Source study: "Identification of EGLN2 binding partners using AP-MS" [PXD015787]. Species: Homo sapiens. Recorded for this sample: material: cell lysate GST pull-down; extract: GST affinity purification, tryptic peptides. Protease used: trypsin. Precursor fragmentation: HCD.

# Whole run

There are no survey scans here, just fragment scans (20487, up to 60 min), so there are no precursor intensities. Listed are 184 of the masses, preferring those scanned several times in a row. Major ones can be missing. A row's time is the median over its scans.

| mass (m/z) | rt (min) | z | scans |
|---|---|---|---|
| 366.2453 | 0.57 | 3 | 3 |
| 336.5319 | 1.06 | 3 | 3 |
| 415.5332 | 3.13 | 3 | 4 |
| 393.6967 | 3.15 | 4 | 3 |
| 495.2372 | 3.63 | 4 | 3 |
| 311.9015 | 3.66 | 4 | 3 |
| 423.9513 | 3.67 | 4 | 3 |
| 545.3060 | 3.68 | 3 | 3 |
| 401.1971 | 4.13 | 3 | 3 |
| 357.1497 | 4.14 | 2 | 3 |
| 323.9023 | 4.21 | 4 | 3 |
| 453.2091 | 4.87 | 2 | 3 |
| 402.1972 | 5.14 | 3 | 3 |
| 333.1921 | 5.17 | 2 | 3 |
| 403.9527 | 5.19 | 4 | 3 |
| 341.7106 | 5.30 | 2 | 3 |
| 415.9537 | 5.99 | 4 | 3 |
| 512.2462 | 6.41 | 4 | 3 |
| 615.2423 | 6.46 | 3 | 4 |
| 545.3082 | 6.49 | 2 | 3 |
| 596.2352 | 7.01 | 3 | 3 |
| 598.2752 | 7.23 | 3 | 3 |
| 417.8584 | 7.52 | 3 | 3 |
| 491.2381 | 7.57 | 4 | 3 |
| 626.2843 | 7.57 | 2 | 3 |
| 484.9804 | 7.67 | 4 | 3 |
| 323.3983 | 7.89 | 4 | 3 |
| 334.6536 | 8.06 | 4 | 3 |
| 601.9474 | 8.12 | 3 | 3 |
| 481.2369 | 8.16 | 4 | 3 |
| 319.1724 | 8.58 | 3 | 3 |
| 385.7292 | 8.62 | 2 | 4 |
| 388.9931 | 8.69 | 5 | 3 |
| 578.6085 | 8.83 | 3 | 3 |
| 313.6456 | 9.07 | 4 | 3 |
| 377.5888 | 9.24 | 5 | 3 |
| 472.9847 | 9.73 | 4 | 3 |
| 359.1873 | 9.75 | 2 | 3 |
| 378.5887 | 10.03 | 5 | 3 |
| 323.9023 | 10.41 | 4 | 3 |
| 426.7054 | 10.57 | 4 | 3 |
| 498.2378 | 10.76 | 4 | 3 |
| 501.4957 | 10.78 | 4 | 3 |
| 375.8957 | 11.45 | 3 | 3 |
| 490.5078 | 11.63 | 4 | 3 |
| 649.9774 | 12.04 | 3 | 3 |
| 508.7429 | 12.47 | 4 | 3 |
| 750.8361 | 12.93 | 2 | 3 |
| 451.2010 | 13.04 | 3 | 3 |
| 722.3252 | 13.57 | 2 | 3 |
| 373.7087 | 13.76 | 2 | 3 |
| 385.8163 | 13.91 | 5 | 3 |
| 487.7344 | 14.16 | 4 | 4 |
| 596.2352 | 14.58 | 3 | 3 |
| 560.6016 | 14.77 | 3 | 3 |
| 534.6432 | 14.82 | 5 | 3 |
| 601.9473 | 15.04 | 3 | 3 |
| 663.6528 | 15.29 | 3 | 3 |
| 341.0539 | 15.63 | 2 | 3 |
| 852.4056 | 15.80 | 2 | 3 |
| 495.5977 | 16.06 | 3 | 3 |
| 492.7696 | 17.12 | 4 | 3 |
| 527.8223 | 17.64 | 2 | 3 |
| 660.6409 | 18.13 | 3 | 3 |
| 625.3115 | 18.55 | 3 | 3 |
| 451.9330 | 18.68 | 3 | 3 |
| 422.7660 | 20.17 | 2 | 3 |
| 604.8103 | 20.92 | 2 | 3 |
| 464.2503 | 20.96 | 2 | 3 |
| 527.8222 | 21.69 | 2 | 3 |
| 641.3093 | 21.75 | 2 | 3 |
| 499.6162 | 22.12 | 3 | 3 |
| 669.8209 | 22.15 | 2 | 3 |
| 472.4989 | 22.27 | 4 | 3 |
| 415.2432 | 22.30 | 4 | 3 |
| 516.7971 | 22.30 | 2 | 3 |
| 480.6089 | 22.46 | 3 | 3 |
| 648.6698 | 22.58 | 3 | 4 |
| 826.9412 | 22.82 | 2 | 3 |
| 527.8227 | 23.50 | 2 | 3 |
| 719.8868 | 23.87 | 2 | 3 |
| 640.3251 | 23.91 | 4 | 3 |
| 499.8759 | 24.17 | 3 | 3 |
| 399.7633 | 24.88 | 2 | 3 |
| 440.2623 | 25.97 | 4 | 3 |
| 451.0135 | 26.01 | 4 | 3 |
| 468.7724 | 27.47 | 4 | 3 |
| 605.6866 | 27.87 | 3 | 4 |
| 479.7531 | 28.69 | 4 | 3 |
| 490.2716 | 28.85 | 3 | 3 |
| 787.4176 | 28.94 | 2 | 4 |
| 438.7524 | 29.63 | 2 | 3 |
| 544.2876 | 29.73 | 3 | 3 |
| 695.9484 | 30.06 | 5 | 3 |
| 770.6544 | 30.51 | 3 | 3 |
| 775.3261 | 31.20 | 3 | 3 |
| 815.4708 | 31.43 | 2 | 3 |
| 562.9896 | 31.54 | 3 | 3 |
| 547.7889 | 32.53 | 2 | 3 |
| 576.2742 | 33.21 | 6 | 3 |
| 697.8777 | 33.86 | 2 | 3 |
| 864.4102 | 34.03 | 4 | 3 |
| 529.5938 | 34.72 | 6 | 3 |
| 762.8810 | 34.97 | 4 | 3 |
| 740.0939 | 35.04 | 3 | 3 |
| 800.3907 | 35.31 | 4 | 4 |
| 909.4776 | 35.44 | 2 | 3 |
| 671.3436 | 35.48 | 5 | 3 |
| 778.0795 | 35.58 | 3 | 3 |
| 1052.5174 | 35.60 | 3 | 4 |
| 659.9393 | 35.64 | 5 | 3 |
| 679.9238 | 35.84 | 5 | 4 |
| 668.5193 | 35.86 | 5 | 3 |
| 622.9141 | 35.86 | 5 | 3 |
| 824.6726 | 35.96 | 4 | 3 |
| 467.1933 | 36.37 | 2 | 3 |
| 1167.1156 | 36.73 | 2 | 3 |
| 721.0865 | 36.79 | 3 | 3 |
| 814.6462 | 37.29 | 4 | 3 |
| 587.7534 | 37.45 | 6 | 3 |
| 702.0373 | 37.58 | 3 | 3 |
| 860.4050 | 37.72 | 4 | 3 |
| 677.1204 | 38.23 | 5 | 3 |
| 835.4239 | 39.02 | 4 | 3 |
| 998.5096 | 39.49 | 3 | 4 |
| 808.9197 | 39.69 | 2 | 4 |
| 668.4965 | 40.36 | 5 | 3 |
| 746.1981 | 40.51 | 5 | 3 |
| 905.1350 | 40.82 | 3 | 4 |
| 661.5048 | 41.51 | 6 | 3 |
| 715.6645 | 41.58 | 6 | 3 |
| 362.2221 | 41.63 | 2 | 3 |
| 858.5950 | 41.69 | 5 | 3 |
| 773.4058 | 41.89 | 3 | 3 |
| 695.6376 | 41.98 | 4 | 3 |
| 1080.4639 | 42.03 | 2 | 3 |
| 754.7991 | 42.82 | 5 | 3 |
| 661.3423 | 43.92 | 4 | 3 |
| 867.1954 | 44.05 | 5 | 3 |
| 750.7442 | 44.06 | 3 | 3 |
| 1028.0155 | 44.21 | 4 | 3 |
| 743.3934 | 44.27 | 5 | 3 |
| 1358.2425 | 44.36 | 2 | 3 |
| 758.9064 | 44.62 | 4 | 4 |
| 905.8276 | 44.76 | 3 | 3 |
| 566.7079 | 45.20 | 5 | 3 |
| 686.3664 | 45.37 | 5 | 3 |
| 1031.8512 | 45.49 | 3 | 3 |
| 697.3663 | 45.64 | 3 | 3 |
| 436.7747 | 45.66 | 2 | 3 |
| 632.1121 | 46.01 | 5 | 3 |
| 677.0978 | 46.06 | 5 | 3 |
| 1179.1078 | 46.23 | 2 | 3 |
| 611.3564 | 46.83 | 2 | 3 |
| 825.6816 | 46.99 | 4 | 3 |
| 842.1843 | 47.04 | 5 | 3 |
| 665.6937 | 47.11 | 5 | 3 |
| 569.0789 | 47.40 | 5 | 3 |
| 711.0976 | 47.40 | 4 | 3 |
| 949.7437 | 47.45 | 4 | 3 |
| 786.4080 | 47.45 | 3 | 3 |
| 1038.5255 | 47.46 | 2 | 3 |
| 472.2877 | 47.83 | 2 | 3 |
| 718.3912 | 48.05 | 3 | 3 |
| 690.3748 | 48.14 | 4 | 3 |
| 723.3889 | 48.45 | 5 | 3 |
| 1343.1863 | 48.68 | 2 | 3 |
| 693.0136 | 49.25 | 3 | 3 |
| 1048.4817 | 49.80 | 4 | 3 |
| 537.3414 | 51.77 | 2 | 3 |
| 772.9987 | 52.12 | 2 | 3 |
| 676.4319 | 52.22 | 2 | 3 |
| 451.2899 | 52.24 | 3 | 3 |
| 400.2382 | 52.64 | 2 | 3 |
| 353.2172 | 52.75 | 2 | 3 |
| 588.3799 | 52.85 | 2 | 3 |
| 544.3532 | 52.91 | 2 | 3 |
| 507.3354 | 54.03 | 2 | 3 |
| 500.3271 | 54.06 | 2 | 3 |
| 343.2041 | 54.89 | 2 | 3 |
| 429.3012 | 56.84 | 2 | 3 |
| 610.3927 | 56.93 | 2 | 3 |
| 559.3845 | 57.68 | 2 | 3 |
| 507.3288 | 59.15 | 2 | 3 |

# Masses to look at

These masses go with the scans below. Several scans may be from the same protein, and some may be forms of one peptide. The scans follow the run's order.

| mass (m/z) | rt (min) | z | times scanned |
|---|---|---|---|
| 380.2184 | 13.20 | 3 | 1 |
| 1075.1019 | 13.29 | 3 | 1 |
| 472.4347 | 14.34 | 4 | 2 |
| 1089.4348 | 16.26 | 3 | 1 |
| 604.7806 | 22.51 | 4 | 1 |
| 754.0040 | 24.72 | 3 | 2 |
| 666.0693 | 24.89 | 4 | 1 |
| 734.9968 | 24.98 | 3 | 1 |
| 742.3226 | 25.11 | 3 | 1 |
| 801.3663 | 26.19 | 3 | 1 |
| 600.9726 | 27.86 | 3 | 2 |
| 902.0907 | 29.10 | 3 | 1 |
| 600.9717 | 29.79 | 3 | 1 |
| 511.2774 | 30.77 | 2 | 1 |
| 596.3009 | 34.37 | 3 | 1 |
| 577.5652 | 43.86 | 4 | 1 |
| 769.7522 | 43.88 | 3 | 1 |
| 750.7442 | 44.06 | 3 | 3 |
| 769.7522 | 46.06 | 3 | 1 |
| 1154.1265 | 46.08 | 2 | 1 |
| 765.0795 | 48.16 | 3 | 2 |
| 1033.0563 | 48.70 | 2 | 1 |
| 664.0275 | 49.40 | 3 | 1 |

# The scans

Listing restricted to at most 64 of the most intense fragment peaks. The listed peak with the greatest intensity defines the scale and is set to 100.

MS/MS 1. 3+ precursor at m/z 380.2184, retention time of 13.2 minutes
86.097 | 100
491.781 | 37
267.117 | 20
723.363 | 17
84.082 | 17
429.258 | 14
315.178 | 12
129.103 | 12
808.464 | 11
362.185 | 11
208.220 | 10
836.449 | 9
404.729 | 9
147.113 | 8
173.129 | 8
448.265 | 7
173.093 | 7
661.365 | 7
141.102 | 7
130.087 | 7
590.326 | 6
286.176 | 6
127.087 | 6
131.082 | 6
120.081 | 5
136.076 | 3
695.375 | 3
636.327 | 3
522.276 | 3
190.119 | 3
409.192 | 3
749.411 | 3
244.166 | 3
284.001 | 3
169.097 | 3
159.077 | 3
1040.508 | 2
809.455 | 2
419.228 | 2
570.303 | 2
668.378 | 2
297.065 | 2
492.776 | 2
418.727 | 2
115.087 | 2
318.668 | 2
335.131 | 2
Candidate peptides: no reliable match

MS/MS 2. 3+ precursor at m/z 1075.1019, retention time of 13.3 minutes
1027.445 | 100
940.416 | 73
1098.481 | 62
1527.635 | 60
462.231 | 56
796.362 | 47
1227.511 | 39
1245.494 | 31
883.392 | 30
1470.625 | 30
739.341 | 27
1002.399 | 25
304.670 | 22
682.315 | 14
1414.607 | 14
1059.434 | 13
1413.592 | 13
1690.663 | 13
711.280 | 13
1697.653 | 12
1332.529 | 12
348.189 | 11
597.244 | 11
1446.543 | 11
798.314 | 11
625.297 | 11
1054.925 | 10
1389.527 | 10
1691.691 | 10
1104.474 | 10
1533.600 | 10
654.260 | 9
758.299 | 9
Candidate peptides:
1. GGSGGSHGGGSGFGGESGGSYGGGEEASGSGGGYGGGSGK [secure]
From: Keratin, type I cytoskeletal 9 (KRT9, P35527) (or a close relative), a common contaminant
Fragment matches: {"348.189": "y4", "462.231": "y6", "625.297": "y7", "682.315": "y8", "739.341": "y9", "796.362": "y10", "883.392": "y11", "940.416": "y12", "1027.445": "y13", "1098.481": "y14", "1227.511": "y15", "1413.592": "y17", "1470.625": "y18", "1527.635": "y19", "597.244": "b8", "654.260": "b9", "711.280": "b10", "798.314": "b11", "1002.399": "b13", "1059.434": "b14", "1245.494": "b16", "1332.529": "b17", "1389.527": "b18", "1446.543": "b19", "1533.600": "b20", "758.299": "b20-H2O++", "1414.607": "y17 13C"}

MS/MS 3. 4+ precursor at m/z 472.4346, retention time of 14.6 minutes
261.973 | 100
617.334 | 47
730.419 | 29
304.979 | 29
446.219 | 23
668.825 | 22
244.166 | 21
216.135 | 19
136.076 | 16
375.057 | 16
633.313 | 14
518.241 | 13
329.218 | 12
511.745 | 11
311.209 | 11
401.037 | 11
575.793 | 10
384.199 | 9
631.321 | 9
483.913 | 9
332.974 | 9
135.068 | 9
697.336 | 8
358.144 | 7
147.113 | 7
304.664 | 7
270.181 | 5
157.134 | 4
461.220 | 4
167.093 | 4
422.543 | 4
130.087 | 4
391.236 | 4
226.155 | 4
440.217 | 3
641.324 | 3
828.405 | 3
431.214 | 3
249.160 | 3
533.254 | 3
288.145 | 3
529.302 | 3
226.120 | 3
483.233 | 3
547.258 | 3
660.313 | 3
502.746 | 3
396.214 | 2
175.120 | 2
Candidate peptides: no confident match

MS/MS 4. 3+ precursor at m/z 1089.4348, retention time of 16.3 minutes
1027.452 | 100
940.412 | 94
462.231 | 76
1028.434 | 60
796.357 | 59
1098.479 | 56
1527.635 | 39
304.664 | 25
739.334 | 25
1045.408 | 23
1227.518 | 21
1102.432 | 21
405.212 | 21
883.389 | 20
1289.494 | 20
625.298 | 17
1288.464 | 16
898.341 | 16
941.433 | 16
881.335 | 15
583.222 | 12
Candidate peptides: no peptide assigned

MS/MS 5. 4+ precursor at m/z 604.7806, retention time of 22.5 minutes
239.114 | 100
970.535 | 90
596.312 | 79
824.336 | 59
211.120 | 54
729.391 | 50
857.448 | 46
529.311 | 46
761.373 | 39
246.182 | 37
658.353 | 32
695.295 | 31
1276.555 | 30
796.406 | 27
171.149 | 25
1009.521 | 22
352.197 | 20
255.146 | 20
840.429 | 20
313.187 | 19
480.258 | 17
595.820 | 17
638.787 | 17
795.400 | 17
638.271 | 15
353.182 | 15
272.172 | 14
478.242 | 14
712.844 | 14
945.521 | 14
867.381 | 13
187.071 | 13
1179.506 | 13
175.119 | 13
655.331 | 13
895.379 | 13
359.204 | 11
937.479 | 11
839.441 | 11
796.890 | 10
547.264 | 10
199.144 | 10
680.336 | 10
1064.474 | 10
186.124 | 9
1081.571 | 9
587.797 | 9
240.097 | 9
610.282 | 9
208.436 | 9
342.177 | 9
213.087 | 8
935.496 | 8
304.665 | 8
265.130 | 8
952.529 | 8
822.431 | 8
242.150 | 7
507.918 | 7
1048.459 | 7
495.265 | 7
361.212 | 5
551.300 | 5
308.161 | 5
Candidate peptides:
1. [Carbamidomethyl]-RYTC[Carbamidomethyl]GEAPDYDRSQWLDVK [favoured]
From: Glutathione S-transferase Mu 3 (GSTM3, P21266), if the peptide is right
Fragment matches: {"246.182": "y2", "361.212": "y3", "655.331": "y10++", "712.844": "y11++", "761.373": "y12++", "507.918": "y12+++", "796.890": "y13++", "478.242": "b3", "638.271": "b4", "695.295": "b5", "824.336": "b6", "895.379": "b7", "857.448": "y7-H2O", "610.282": "a4", "867.381": "a7"}

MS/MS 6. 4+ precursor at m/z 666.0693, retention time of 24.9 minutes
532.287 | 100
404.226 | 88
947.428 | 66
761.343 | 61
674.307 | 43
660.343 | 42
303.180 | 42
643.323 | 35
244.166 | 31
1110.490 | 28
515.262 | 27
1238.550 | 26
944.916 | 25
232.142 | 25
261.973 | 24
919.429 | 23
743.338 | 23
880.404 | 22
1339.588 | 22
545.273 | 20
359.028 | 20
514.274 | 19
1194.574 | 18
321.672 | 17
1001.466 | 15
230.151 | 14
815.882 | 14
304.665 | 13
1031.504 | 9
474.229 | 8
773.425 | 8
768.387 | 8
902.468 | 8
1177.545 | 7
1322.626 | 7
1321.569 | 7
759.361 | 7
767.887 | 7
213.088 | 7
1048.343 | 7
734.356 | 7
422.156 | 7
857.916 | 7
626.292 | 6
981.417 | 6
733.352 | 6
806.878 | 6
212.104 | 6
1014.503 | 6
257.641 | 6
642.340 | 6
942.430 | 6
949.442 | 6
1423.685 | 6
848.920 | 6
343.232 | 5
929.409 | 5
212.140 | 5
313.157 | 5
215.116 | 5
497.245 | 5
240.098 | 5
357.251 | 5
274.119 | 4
Candidate peptides:
1. SRTEAESWYQTKYEELQQTAGR [secure]
From: Keratin, type II cytoskeletal 5 (KRT5, P13647) (or a close relative), a common contaminant
Fragment matches: {"232.142": "y2", "303.180": "y3", "404.226": "y4", "532.287": "y5", "660.343": "y6", "773.425": "y7", "902.468": "y8", "1031.504": "y9", "1194.574": "y10", "857.916": "y14++", "474.229": "b4", "545.273": "b5", "674.307": "b6", "761.343": "b7", "947.428": "b8", "1110.490": "b9", "1238.550": "b10", "1339.588": "b11", "734.356": "b12++", "815.882": "b13++", "880.404": "b14++", "944.916": "b15++", "1001.466": "b16++", "215.116": "y2-NH3", "514.274": "y5-H2O", "515.262": "y5-NH3", "257.641": "y5-H2O++", "642.340": "y6-H2O", "643.323": "y6-NH3", "321.672": "y6-H2O++", "1014.503": "y9-NH3", "1177.545": "y10-NH3", "767.887": "y13-NH3++", "848.920": "y14-H2O++", "743.338": "b7-H2O", "929.409": "b8-H2O", "1321.569": "b11-H2O", "806.878": "b13-H2O++", "733.352": "a7", "919.429": "a8", "212.140": "int TK-H2O", "230.151": "int TK", "274.119": "int SW", "422.156": "int YEE", "768.387": "y13-NH3++ 13C"}

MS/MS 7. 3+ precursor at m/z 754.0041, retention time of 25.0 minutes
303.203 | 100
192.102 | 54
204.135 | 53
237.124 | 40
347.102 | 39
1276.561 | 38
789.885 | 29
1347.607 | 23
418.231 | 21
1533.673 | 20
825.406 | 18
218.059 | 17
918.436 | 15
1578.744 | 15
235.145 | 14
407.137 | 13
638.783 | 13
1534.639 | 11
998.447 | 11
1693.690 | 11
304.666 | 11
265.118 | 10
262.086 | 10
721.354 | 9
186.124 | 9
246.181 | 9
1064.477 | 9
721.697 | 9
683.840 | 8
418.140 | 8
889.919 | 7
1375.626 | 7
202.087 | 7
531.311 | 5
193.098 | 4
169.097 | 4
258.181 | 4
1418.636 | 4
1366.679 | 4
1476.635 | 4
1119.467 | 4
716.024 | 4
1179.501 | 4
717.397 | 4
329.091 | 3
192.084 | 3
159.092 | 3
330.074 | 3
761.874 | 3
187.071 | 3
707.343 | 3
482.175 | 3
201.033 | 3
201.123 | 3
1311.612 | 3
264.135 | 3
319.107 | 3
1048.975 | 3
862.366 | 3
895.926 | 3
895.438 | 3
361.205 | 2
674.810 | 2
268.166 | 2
Candidate peptides:
1. YTC[Carbamidomethyl]GEAPDYDRSQWLDVK[Carbamidomethyl] [favoured]
From: Glutathione S-transferase Mu 3 (GSTM3, P21266), if the peptide is right
Fragment matches: {"204.135": "y1", "303.203": "y2", "418.231": "y3", "531.311": "y4", "717.397": "y5", "1366.679": "y10", "683.840": "y10++", "1578.744": "y12", "789.885": "y12++", "825.406": "y13++", "889.919": "y14++", "918.436": "y15++", "998.447": "y16++", "1048.975": "y17++", "265.118": "b2", "482.175": "b4", "186.124": "y1-H2O", "407.137": "b3-H2O", "237.124": "a2", "169.097": "int AP", "187.071": "int GE", "218.059": "int C[Carbamidomethyl]G", "262.086": "int TC[Carbamidomethyl]", "319.107": "int TC[Carbamidomethyl]G", "329.091": "int C[Carbamidomethyl]GE-H2O", "347.102": "int C[Carbamidomethyl]GE", "418.140": "int C[Carbamidomethyl]GEA", "159.092": "Imm-W"}

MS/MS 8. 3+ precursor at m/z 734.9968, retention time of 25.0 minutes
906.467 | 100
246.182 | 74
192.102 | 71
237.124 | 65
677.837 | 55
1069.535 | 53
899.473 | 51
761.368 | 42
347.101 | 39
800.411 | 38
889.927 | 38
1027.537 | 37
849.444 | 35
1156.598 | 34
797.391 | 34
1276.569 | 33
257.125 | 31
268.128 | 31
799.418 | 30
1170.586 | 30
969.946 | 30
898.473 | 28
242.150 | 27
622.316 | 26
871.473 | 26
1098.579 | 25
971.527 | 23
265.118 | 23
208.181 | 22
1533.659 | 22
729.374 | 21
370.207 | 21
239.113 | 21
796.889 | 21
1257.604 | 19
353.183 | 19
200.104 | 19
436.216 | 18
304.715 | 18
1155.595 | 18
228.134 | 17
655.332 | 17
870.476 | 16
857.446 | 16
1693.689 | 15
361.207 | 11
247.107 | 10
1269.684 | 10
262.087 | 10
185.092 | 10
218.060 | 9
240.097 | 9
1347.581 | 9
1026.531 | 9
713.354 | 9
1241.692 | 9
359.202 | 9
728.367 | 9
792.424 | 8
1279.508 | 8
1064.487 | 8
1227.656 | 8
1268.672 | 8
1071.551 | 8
Candidate peptides:
1. YTC[Carbamidomethyl]GEAPDYDRSQWLDVK [probable]
From: Glutathione S-transferase Mu 3 (GSTM3, P21266)
Fragment matches: {"246.182": "y2", "361.207": "y3", "655.332": "y10++", "761.368": "y12++", "796.889": "y13++", "889.927": "y15++", "969.946": "y16++", "265.118": "b2", "857.446": "y7-H2O", "247.107": "b2-H2O", "237.124": "a2", "347.101": "int C[Carbamidomethyl]GE", "797.391": "y13++ 13C"}

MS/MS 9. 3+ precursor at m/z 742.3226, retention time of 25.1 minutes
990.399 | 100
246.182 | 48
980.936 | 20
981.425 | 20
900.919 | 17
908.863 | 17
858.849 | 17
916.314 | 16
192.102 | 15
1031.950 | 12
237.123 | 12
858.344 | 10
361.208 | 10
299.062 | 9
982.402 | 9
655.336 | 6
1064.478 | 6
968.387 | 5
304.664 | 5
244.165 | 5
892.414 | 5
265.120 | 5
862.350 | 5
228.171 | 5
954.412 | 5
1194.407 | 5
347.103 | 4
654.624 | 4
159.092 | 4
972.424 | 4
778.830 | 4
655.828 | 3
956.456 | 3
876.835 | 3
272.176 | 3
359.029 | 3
Candidate peptides:
1. YTC[Carbamidomethyl]GEAPDYDRSQWLDVK + a sodium ion in place of a proton (+21.982 Da) (site open) [uncertain]
From: Glutathione S-transferase Mu 3 (GSTM3, P21266), if the peptide is right
Fragment matches: {"246.182": "y2", "361.208": "y3", "655.336": "y10++", "900.919": "y15++", "980.936": "y16++", "265.120": "b2", "916.314": "b8", "1194.407": "b10", "990.399": "b16++", "228.171": "y2-H2O", "892.414": "y15-NH3++", "972.424": "y16-NH3++", "237.123": "a2", "159.092": "Imm-W"}

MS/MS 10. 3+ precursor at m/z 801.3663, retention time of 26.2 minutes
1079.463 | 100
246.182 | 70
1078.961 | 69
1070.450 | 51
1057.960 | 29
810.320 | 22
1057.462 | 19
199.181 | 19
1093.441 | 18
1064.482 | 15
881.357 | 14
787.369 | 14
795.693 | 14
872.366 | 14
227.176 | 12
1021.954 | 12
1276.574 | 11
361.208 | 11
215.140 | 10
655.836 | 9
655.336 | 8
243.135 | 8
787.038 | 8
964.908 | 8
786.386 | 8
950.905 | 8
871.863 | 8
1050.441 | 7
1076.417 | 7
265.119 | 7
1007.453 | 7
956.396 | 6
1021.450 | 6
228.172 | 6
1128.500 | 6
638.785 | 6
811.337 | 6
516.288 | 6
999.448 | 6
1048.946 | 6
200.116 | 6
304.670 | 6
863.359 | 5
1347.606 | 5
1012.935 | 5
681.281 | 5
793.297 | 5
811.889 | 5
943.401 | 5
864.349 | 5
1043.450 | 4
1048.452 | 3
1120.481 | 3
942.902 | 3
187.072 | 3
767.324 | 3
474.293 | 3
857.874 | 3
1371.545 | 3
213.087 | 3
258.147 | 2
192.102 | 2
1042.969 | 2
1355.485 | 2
Against scan 8, the neutral mass is about 199.11 Da heavier. Shared peaks include scan 8's y2, y3 and y10++.
Candidate peptides:
1. [Carbamyl]-RYTC[Carbamidomethyl]GEAPDYDRSQWLDVK [favoured]
From: Glutathione S-transferase Mu 3 (GSTM3, P21266), if the peptide is right
Fragment matches: {"246.182": "y2", "361.208": "y3", "474.293": "y4", "516.288": "y8++", "655.336": "y10++", "200.116": "b1", "681.281": "b5", "810.320": "b6", "881.357": "b7", "1093.441": "b9", "1371.545": "b11", "871.863": "b14++", "964.908": "b15++", "1021.450": "b16++", "1078.961": "b17++", "1128.500": "b18++", "228.172": "y2-H2O", "793.297": "b6-NH3", "863.359": "b7-H2O", "1076.417": "b9-NH3", "956.396": "b15-NH3++", "1012.935": "b16-NH3++", "1070.450": "b17-NH3++", "795.693": "precursor-NH3+++", "187.072": "int GE", "213.087": "int PD", "265.119": "int YT", "655.836": "y10++ 13C", "872.366": "b14++ 13C", "1021.954": "b16++ 13C", "1079.463": "b17++ 13C"}

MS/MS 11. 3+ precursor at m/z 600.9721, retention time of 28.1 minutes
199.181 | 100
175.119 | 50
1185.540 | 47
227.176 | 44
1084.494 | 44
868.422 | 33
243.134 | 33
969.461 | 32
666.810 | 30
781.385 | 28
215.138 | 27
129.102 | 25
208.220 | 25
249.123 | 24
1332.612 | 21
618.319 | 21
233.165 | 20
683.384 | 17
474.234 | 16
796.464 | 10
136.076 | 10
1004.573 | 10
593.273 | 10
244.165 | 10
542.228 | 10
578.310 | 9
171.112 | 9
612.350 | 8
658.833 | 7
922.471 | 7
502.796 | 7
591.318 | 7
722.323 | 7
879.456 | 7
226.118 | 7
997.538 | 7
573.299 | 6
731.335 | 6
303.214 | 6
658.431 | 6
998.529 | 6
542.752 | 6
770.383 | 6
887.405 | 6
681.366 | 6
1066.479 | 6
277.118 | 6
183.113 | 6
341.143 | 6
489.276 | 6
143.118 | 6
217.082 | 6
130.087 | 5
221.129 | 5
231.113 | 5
Candidate peptides:
1. LLLEFTDTSYEE[Carbamidomethyl]KR [favoured]
2. LLLEFTDTSYEEK[Carbamidomethyl]R [outside chance]
The fragments leave the site open.
From: Glutathione S-transferase Mu 3 (GSTM3, P21266)
Fragment matches, assuming the first: {"175.119": "y1", "303.214": "y2", "489.276": "y3", "618.319": "y4", "781.385": "y5", "868.422": "y6", "969.461": "y7", "1084.494": "y8", "542.752": "y8++", "1185.540": "y9", "593.273": "y9++", "1332.612": "y10", "666.810": "y10++", "731.335": "y11++", "227.176": "b2", "1066.479": "y8-H2O", "722.323": "y11-H2O++", "199.181": "a2", "215.138": "int LE-CO", "217.082": "int TD", "221.129": "int FT-CO", "231.113": "int FT-H2O", "243.134": "int LE", "249.123": "int FT", "277.118": "int EF", "136.076": "Imm-Y"}

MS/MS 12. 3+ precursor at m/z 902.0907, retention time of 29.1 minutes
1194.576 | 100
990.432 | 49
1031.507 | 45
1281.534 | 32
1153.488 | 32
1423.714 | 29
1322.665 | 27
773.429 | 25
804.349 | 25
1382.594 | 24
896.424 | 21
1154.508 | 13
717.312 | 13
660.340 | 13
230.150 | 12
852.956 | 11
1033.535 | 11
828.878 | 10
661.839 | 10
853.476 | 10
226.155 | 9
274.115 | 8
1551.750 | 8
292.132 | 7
Candidate peptides:
1. [Carbamyl]-SRTEAESWYQTKYEELQQTAGR [outside chance]
From: Keratin, type II cytoskeletal 5 (KRT5, P13647) (or a close relative), a common contaminant, if the peptide is right
Fragment matches: {"660.340": "y6", "773.429": "y7", "1031.507": "y9", "1194.576": "y10", "1322.665": "y11", "661.839": "y11++", "1423.714": "y12", "1551.750": "y13", "717.312": "b6", "804.349": "b7", "990.432": "b8", "1153.488": "b9", "1281.534": "b10", "1382.594": "b11", "828.878": "b13-NH3++", "896.424": "precursor-NH3+++", "230.150": "int TK"}

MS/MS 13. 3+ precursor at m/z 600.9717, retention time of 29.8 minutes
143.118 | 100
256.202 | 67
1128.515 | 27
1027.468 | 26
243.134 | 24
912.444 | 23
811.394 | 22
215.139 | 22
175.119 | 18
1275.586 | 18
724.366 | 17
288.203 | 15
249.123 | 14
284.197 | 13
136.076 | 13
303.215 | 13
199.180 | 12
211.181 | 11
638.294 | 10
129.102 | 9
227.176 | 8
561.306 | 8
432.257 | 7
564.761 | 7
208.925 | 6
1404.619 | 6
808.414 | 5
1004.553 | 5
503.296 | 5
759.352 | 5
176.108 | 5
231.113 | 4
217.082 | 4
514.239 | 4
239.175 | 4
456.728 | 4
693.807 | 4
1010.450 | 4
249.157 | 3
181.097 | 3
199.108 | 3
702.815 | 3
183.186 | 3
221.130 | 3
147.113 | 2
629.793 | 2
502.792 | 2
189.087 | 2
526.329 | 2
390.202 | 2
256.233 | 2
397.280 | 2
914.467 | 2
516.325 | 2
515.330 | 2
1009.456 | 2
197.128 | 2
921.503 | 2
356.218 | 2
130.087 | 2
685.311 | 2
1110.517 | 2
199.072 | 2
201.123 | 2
Candidate peptides:
1. [Carbamidomethyl]-LLLEFTDTSYEEKR [favoured]
From: Glutathione S-transferase Mu 3 (GSTM3, P21266), if the peptide is right
Fragment matches: {"175.119": "y1", "303.215": "y2", "432.257": "y3", "561.306": "y4", "724.366": "y5", "811.394": "y6", "912.444": "y7", "456.728": "y7++", "1027.468": "y8", "514.239": "y8++", "1128.515": "y9", "564.761": "y9++", "1275.586": "y10", "638.294": "y10++", "1404.619": "y11", "702.815": "y11++", "759.352": "y12++", "284.197": "b2", "397.280": "b3", "526.329": "b4", "1009.456": "y8-H2O", "1010.450": "y8-NH3", "1110.517": "y9-H2O", "693.807": "y11-H2O++", "143.118": "a1", "256.202": "a2", "189.087": "int TS", "199.072": "int TD-H2O", "199.180": "int LL-CO", "215.139": "int LE-CO", "217.082": "int TD", "221.130": "int FT-CO", "227.176": "int LL", "231.113": "int FT-H2O", "243.134": "int LE", "249.123": "int FT", "356.218": "int LLE", "390.202": "int LEF", "136.076": "Imm-Y"}

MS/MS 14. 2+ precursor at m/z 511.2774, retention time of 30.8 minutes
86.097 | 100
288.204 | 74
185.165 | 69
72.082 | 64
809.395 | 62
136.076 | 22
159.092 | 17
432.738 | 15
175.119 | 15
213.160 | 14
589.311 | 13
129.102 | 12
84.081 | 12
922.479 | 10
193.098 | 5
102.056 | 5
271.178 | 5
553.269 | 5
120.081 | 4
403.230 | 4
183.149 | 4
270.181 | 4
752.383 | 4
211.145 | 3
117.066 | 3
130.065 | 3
Candidate peptides:
1. VLGYWDIR [secure]
From: Glutathione S-transferase Mu 3 (GSTM3, P21266)
Fragment matches: {"175.119": "y1", "288.204": "y2", "403.230": "y3", "589.311": "y4", "809.395": "y6", "922.479": "y7", "213.160": "b2", "270.181": "b3", "271.178": "y2-NH3", "185.165": "a2", "72.082": "Imm-V", "86.097": "Imm-L/I", "136.076": "Imm-Y", "159.092": "Imm-W"}

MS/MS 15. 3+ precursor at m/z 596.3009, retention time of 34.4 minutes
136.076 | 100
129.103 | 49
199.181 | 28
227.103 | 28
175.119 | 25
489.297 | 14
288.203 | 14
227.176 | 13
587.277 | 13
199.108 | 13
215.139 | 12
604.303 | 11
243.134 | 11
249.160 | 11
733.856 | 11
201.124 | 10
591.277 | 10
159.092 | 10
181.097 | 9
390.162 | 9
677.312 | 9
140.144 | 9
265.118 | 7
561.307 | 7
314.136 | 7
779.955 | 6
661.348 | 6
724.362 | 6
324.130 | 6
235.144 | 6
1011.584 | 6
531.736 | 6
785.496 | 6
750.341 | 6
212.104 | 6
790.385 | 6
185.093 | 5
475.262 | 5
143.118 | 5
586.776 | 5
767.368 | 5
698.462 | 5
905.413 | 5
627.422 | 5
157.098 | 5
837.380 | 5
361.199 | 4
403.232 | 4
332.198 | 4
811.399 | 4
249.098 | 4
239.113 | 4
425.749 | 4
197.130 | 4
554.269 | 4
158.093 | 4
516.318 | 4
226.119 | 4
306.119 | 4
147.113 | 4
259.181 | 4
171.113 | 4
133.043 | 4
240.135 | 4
Candidate peptides:
1. LLLEFTDTSYEEK[Carbamyl]R [uncertain]
From: Glutathione S-transferase Mu 3 (GSTM3, P21266), if the peptide is right
Fragment matches: {"175.119": "y1", "475.262": "y3", "604.303": "y4", "767.368": "y5", "227.176": "b2", "158.093": "y1-NH3", "587.277": "y4-NH3", "750.341": "y5-NH3", "837.380": "y6-NH3", "199.181": "a2", "136.076": "Imm-Y"}

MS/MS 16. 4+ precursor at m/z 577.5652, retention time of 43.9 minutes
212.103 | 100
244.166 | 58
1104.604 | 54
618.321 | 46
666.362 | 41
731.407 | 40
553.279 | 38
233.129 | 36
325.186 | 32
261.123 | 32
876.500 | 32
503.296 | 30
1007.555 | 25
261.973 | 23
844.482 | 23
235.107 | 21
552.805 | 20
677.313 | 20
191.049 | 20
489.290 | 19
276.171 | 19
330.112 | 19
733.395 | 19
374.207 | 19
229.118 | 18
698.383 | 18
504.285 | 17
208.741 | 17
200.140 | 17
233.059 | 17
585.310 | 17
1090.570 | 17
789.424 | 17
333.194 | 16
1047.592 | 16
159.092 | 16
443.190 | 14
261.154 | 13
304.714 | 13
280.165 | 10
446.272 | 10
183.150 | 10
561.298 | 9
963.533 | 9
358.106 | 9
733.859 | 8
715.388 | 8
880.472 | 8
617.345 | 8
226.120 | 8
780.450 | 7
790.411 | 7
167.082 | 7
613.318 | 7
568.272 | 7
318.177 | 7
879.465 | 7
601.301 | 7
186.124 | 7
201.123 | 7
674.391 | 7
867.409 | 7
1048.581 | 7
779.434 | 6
Candidate peptides:
1. FKLDLDFPNLPYLLDGK[Carbamidomethyl]NK [uncertain]
2. FKLDLDFPNLPYLLDGKNK[Carbamidomethyl] [outside chance]
The fragments leave the site open.
From: Glutathione S-transferase Mu 3 (GSTM3, P21266), if the peptide is right
Fragment matches, assuming the first: {"261.154": "y2", "446.272": "y3", "503.296": "y4", "618.321": "y5", "731.407": "y6", "844.482": "y7", "1007.555": "y8", "1104.604": "y9", "552.805": "y9++", "666.362": "y11++", "276.171": "b2", "504.285": "b4", "879.465": "b7", "1090.570": "b9", "601.301": "y5-NH3", "779.434": "y13-H2O++", "186.124": "b3-H2O++", "325.186": "int PNL", "374.207": "int LPY", "880.472": "b7 13C"}

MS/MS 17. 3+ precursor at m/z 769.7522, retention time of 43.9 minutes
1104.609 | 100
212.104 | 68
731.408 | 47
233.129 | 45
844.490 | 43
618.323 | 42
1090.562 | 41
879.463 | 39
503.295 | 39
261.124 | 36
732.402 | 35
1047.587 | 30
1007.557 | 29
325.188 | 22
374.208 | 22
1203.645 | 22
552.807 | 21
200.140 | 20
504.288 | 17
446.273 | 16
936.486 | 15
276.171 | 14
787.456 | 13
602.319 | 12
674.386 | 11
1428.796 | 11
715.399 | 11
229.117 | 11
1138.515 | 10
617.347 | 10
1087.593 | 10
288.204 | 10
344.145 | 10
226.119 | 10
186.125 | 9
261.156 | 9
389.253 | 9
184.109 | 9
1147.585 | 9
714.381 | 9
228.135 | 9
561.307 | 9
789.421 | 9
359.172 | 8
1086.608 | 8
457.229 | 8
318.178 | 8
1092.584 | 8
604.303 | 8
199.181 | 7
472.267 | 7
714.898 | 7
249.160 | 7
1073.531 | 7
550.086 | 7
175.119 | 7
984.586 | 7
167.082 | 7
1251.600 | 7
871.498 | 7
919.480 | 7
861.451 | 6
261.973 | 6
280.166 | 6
Candidate peptides:
1. FKLDLDFPNLPYLLDGK[Carbamidomethyl]NK [uncertain]
2. FKLDLDFPNLPYLLDGKNK[Carbamidomethyl] [outside chance]
The fragments leave the site open.
From: Glutathione S-transferase Mu 3 (GSTM3, P21266), if the peptide is right
Fragment matches, assuming the first: {"261.156": "y2", "446.273": "y3", "503.295": "y4", "618.323": "y5", "731.408": "y6", "844.490": "y7", "1007.557": "y8", "1104.609": "y9", "552.807": "y9++", "1428.796": "y12", "714.898": "y12++", "276.171": "b2", "389.253": "b3", "504.288": "b4", "732.402": "b6", "879.463": "b7", "1090.562": "b9", "1203.645": "b10", "186.125": "b3-H2O++", "714.381": "b6-H2O", "861.451": "b7-H2O", "1073.531": "b9-NH3", "184.109": "int PN-CO", "200.140": "int NL-CO", "212.104": "int PN", "228.135": "int NL", "229.117": "int LD", "233.129": "int PY-CO", "261.124": "int PY", "325.188": "int PNL", "344.145": "int DLD", "359.172": "int FPN", "374.208": "int LPY", "457.229": "int LDLD", "602.319": "int PYLLD", "715.399": "y12++ 13C"}

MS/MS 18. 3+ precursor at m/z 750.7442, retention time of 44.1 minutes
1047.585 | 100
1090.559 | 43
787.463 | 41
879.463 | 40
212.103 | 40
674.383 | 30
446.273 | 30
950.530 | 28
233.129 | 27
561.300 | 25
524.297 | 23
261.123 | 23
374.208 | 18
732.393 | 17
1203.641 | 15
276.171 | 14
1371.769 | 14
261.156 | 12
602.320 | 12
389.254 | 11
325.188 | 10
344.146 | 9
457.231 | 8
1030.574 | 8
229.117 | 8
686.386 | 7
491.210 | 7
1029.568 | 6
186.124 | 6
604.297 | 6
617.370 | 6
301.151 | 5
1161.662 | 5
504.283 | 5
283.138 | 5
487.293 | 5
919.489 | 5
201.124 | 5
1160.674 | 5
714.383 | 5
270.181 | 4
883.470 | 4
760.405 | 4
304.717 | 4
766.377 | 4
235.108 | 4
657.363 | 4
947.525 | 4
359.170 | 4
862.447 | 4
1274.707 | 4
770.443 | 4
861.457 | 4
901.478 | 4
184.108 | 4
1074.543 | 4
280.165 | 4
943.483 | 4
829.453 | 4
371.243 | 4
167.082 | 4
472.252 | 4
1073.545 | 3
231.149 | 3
Candidate peptides:
1. FKLDLDFPNLPYLLDGKNK [secure]
From: Glutathione S-transferase Mu 3 (GSTM3, P21266)
Fragment matches: {"261.156": "y2", "446.273": "y4", "561.300": "y5", "674.383": "y6", "787.463": "y7", "950.530": "y8", "1047.585": "y9", "524.297": "y9++", "1160.674": "y10", "1274.707": "y11", "1371.769": "y12", "686.386": "y12++", "276.171": "b2", "389.254": "b3", "504.283": "b4", "617.370": "b5", "732.393": "b6", "879.463": "b7", "1090.559": "b9", "1203.641": "b10", "602.320": "b10++", "657.363": "y6-NH3", "770.443": "y7-NH3", "1029.568": "y9-H2O", "371.243": "b3-H2O", "186.124": "b3-H2O++", "714.383": "b6-H2O", "861.457": "b7-H2O", "184.108": "int PN-CO", "201.124": "int LD-CO", "212.103": "int PN", "229.117": "int LD", "233.129": "int PY-CO", "261.123": "int PY", "301.151": "int DGK", "325.188": "int PNL", "344.146": "int DLD", "359.170": "int FPN", "374.208": "int LPY", "457.231": "int LDLD", "472.252": "int FPNL", "487.293": "int LPYL", "1030.574": "y9-H2O 13C"}

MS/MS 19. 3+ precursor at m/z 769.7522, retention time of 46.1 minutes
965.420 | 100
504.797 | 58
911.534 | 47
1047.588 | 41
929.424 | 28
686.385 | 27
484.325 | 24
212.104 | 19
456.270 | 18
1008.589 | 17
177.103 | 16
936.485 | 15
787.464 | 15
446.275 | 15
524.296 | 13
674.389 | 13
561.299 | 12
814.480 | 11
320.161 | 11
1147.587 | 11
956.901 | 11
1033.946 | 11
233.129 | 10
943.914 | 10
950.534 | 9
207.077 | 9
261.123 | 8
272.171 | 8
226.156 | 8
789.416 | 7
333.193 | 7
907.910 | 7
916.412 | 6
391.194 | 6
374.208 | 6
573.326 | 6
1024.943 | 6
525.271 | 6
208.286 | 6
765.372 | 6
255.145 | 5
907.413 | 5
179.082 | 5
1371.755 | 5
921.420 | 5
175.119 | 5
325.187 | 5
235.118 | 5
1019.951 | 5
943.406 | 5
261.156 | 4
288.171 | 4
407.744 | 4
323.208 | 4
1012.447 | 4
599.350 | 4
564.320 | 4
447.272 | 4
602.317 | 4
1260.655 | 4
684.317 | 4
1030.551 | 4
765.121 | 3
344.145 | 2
Candidate peptides:
1. FK[Carbamidomethyl]LDLDFPNLPYLLDGKNK [uncertain]
2. [Carbamidomethyl]-FKLDLDFPNLPYLLDGKNK [outside chance]
The fragments leave the site open.
From: Glutathione S-transferase Mu 3 (GSTM3, P21266), if the peptide is right
Fragment matches, assuming the first: {"261.156": "y2", "787.464": "y7", "950.534": "y8", "1047.588": "y9", "524.296": "y9++", "1371.755": "y12", "686.385": "y12++", "333.193": "b2", "446.275": "b3", "561.299": "b4", "674.389": "b5", "789.416": "b6", "936.485": "b7", "1147.587": "b9", "1260.655": "b10", "1030.551": "y9-NH3", "325.187": "int PNL", "344.145": "int DLD", "374.208": "int LPY", "602.317": "int PYLLD"}

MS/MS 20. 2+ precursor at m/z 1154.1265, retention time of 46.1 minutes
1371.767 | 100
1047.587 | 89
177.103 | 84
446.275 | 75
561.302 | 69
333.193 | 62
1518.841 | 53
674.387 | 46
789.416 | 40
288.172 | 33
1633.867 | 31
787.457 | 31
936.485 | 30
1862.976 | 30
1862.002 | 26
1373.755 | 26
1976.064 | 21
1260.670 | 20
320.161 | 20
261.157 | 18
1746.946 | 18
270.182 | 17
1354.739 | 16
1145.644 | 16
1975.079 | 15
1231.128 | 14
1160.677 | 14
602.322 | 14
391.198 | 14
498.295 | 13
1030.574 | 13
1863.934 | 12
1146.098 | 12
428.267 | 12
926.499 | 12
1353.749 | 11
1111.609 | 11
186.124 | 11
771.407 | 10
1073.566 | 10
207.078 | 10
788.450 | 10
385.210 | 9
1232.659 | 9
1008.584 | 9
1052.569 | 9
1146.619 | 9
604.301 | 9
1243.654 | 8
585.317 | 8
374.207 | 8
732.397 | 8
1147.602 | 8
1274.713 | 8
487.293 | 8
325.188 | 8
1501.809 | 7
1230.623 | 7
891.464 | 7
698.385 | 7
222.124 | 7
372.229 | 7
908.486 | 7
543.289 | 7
Against scan 18, the neutral mass is about 57.03 Da heavier. Recurring here: that scan's y2, y7, y9, y10, y11 and y12. Shifted by that mass: that scan's b2 to 333.193, b3 to 446.275, b4 to 561.302, b5 to 674.387, b6 to 789.416.
Candidate peptides:
1. [Carbamidomethyl]-FKLDLDFPNLPYLLDGKNK [uncertain]
2. FK[Carbamidomethyl]LDLDFPNLPYLLDGKNK [outside chance]
The fragments leave the site open.
From: Glutathione S-transferase Mu 3 (GSTM3, P21266), if the peptide is right
Fragment matches, assuming the first: {"261.157": "y2", "787.457": "y7", "1047.587": "y9", "1160.677": "y10", "1274.713": "y11", "1371.767": "y12", "1518.841": "y13", "1975.079": "y17", "333.193": "b2", "446.275": "b3", "561.302": "b4", "674.387": "b5", "789.416": "b6", "936.485": "b7", "1260.670": "b10", "1633.867": "b13", "1746.946": "b14", "1862.002": "b15", "372.229": "y3-NH3", "1030.574": "y9-NH3", "1353.749": "y12-H2O", "1354.739": "y12-NH3", "1501.809": "y13-NH3", "428.267": "b3-H2O", "543.289": "b4-H2O", "771.407": "b6-H2O", "1243.654": "b10-NH3", "177.103": "a1", "908.486": "a7", "186.124": "int GK", "325.188": "int PNL", "374.207": "int LPY", "487.293": "int LPYL", "602.322": "int PYLLD", "698.385": "int PNLPYL"}

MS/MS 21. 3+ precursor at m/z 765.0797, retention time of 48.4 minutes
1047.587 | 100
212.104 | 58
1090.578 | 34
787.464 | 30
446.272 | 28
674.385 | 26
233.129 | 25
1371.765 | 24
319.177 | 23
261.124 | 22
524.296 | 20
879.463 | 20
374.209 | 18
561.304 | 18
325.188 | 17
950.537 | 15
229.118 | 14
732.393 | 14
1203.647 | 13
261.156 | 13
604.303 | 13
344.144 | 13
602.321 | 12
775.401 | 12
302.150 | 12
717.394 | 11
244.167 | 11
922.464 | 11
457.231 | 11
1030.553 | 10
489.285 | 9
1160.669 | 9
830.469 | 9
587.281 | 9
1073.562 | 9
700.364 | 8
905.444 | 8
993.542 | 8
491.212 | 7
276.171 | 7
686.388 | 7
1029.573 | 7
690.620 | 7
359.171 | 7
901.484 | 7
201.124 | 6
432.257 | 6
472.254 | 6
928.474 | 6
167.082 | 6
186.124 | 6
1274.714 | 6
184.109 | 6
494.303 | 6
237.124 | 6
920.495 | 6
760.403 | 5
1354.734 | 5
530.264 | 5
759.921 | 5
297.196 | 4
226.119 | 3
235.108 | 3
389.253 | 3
Against scan 18, this peptide measures about 43.01 Da heavier. The peaks in common include scan 18's y7, y8, y9, y9++, y10, y11, y12 and y12++. Moved by the same mass: scan 18's b2 to 319.177, b3 to 432.257, b6 to 775.401, b7 to 922.464.
Candidate peptides:
1. [Carbamyl]-FKLDLDFPNLPYLLDGKNK [favoured]
2. FK[Carbamyl]LDLDFPNLPYLLDGKNK [outside chance]
The fragments leave the site open.
From: Glutathione S-transferase Mu 3 (GSTM3, P21266)
Fragment matches, assuming the first: {"261.156": "y2", "389.253": "y3", "446.272": "y4", "561.304": "y5", "674.385": "y6", "787.464": "y7", "950.537": "y8", "1047.587": "y9", "524.296": "y9++", "1160.669": "y10", "1274.714": "y11", "1371.765": "y12", "686.388": "y12++", "759.921": "y13++", "319.177": "b2", "432.257": "b3", "775.401": "b6", "922.464": "b7", "1029.573": "y9-H2O", "1030.553": "y9-NH3", "1354.734": "y12-NH3", "302.150": "b2-NH3", "530.264": "b4-NH3", "905.444": "b7-NH3", "184.109": "int PN-CO", "186.124": "int GK", "201.124": "int LD-CO", "212.104": "int PN", "229.118": "int LD", "233.129": "int PY-CO", "261.124": "int PY", "325.188": "int PNL", "344.144": "int DLD", "359.171": "int FPN", "374.209": "int LPY", "457.231": "int LDLD", "472.254": "int FPNL", "491.212": "int DLDF", "602.321": "int PYLLD"}

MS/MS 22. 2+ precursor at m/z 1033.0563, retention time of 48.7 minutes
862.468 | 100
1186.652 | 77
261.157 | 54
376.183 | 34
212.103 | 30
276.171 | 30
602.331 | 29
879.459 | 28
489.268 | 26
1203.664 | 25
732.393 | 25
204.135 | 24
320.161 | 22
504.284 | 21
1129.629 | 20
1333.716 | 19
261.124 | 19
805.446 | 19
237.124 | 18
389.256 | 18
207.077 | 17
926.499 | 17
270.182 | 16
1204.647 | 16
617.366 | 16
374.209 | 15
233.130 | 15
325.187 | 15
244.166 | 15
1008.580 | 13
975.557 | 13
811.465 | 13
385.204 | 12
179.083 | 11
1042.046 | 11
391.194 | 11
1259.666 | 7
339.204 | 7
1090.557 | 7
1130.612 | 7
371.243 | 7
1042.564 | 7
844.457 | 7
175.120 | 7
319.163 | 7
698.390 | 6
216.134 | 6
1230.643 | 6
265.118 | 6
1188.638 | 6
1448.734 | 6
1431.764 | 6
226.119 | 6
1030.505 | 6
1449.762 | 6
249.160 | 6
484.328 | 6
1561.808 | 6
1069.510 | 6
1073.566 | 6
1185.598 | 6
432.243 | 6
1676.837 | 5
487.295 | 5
Compared with scan 18, this peptide measures about 185.11 Da lighter. Recurring here: that scan's b2, b3, b4, b5, b6, b7, b9 and b10++. Moved by the same mass: that scan's y4 to 261.157 (y2 here), y5 to 376.183 (y3 here), y6 to 489.268 (y4 here), y9 to 862.468 (y7 here), y10 to 975.557 (y8 here).
Candidate peptides:
1. FKLDLDFPNLPYLLDGK[Carbamidomethyl] [favoured]
From: Glutathione S-transferase Mu 3 (GSTM3, P21266), if the peptide is right
Fragment matches: {"204.135": "y1", "261.157": "y2", "376.183": "y3", "489.268": "y4", "862.468": "y7", "975.557": "y8", "1186.652": "y10", "1333.716": "y11", "1448.734": "y12", "1561.808": "y13", "1676.837": "y14", "276.171": "b2", "389.256": "b3", "504.284": "b4", "617.366": "b5", "732.393": "b6", "879.459": "b7", "1090.557": "b9", "602.331": "b10++", "844.457": "y7-H2O", "371.243": "b3-H2O", "212.103": "int PN", "233.130": "int PY-CO", "261.124": "int PY", "325.187": "int PNL", "374.209": "int LPY", "487.295": "int LPYL", "698.390": "int PNLPYL"}

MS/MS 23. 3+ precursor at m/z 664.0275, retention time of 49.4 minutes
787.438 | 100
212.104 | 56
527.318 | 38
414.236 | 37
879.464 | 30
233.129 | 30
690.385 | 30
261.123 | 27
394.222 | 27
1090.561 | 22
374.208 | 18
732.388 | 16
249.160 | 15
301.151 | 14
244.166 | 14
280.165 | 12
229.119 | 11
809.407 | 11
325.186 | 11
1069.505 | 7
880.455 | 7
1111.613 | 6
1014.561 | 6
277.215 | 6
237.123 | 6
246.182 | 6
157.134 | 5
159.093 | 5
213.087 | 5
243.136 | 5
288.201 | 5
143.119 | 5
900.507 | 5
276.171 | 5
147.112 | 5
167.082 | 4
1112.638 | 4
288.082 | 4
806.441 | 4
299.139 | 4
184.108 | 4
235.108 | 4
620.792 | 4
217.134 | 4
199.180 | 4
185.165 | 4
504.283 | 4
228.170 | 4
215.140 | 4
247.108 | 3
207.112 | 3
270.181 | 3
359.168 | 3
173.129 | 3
Against scan 18, this peptide measures about 260.15 Da lighter. The peaks in common include that scan's b2, b4, b6, b7 and b9. Shifted by that mass: that scan's y5 to 301.151 (y3 here), y6 to 414.236 (y4 here), y7 to 527.318 (y5 here), y8 to 690.385 (y6 here), y9 to 787.438 (y7 here).
Candidate peptides:
1. FKLDLDFPNLPYLLD[Dehydrated]GK [probable]
From: Glutathione S-transferase Mu 3 (GSTM3, P21266)
Fragment matches: {"147.112": "y1", "301.151": "y3", "414.236": "y4", "527.318": "y5", "690.385": "y6", "787.438": "y7", "394.222": "y7++", "900.507": "y8", "1014.561": "y9", "1111.613": "y10", "276.171": "b2", "504.283": "b4", "732.388": "b6", "879.464": "b7", "1090.561": "b9", "184.108": "int PN-CO", "212.104": "int PN", "229.119": "int LD", "233.129": "int PY-CO", "261.123": "int PY", "325.186": "int PNL", "374.208": "int LPY"}

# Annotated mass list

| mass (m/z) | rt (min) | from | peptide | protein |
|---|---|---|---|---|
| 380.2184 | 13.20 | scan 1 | not assigned | - |
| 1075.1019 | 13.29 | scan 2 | GGSGGSHGGGSGFGGESGGSYGGGEEASGSGGGYGGGSGK | KRT9 (or a close relative), a contaminant |
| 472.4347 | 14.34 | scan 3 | not assigned | - |
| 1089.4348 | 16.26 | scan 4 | not assigned | - |
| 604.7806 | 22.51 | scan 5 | [Carbamidomethyl]-RYTC[Carbamidomethyl]GEAPDYDRSQWLDVK (uncertain) | GSTM3, if the peptide is right |
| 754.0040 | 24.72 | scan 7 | YTC[Carbamidomethyl]GEAPDYDRSQWLDVK[Carbamidomethyl] (uncertain) | GSTM3, if the peptide is right |
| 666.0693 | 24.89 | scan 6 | SRTEAESWYQTKYEELQQTAGR | KRT5 (or a close relative), a contaminant |
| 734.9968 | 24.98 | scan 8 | YTC[Carbamidomethyl]GEAPDYDRSQWLDVK | GSTM3 |
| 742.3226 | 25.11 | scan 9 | YTC[Carbamidomethyl]GEAPDYDRSQWLDVK + a sodium ion in place of a proton (+21.982 Da) (site open) (only a guess) | GSTM3, if the peptide is right |
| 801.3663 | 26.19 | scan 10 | [Carbamyl]-RYTC[Carbamidomethyl]GEAPDYDRSQWLDVK (uncertain) | GSTM3, if the peptide is right |
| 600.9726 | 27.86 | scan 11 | LLLEFTDTSYEE[Carbamidomethyl]KR (site uncertain) | GSTM3 |
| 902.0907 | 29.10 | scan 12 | [Carbamyl]-SRTEAESWYQTKYEELQQTAGR (only a guess) | KRT5 (or a close relative), a contaminant, if the peptide is right |
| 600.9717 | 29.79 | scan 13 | [Carbamidomethyl]-LLLEFTDTSYEEKR (uncertain) | GSTM3, if the peptide is right |
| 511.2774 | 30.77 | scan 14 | VLGYWDIR | GSTM3 |
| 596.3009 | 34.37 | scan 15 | LLLEFTDTSYEEK[Carbamyl]R (only a guess) | GSTM3, if the peptide is right |
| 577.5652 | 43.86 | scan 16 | FKLDLDFPNLPYLLDGK[Carbamidomethyl]NK (uncertain) | GSTM3, if the peptide is right |
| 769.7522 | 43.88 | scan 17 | FKLDLDFPNLPYLLDGK[Carbamidomethyl]NK (only a guess) | GSTM3, if the peptide is right |
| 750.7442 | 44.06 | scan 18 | FKLDLDFPNLPYLLDGKNK | GSTM3 |
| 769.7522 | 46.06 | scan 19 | FK[Carbamidomethyl]LDLDFPNLPYLLDGKNK (only a guess) | GSTM3, if the peptide is right |
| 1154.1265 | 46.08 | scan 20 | [Carbamidomethyl]-FKLDLDFPNLPYLLDGKNK (uncertain) | GSTM3, if the peptide is right |
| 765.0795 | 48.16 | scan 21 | [Carbamyl]-FKLDLDFPNLPYLLDGKNK (site uncertain) | GSTM3 |
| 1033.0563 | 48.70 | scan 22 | FKLDLDFPNLPYLLDGK[Carbamidomethyl] (uncertain) | GSTM3, if the peptide is right |
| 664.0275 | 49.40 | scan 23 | FKLDLDFPNLPYLLD[Dehydrated]GK | GSTM3 |

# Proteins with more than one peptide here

- Scans 8, 11, 14, 18, 21 and 23: 5 peptides of Glutathione S-transferase Mu 3 (GSTM3, P21266). These scans cover residues 8-15 and 23-73 of its 225 residues. Scans 5, 7, 9, 10, 13, 15, 16, 17, 19, 20 and 22 may belong here too.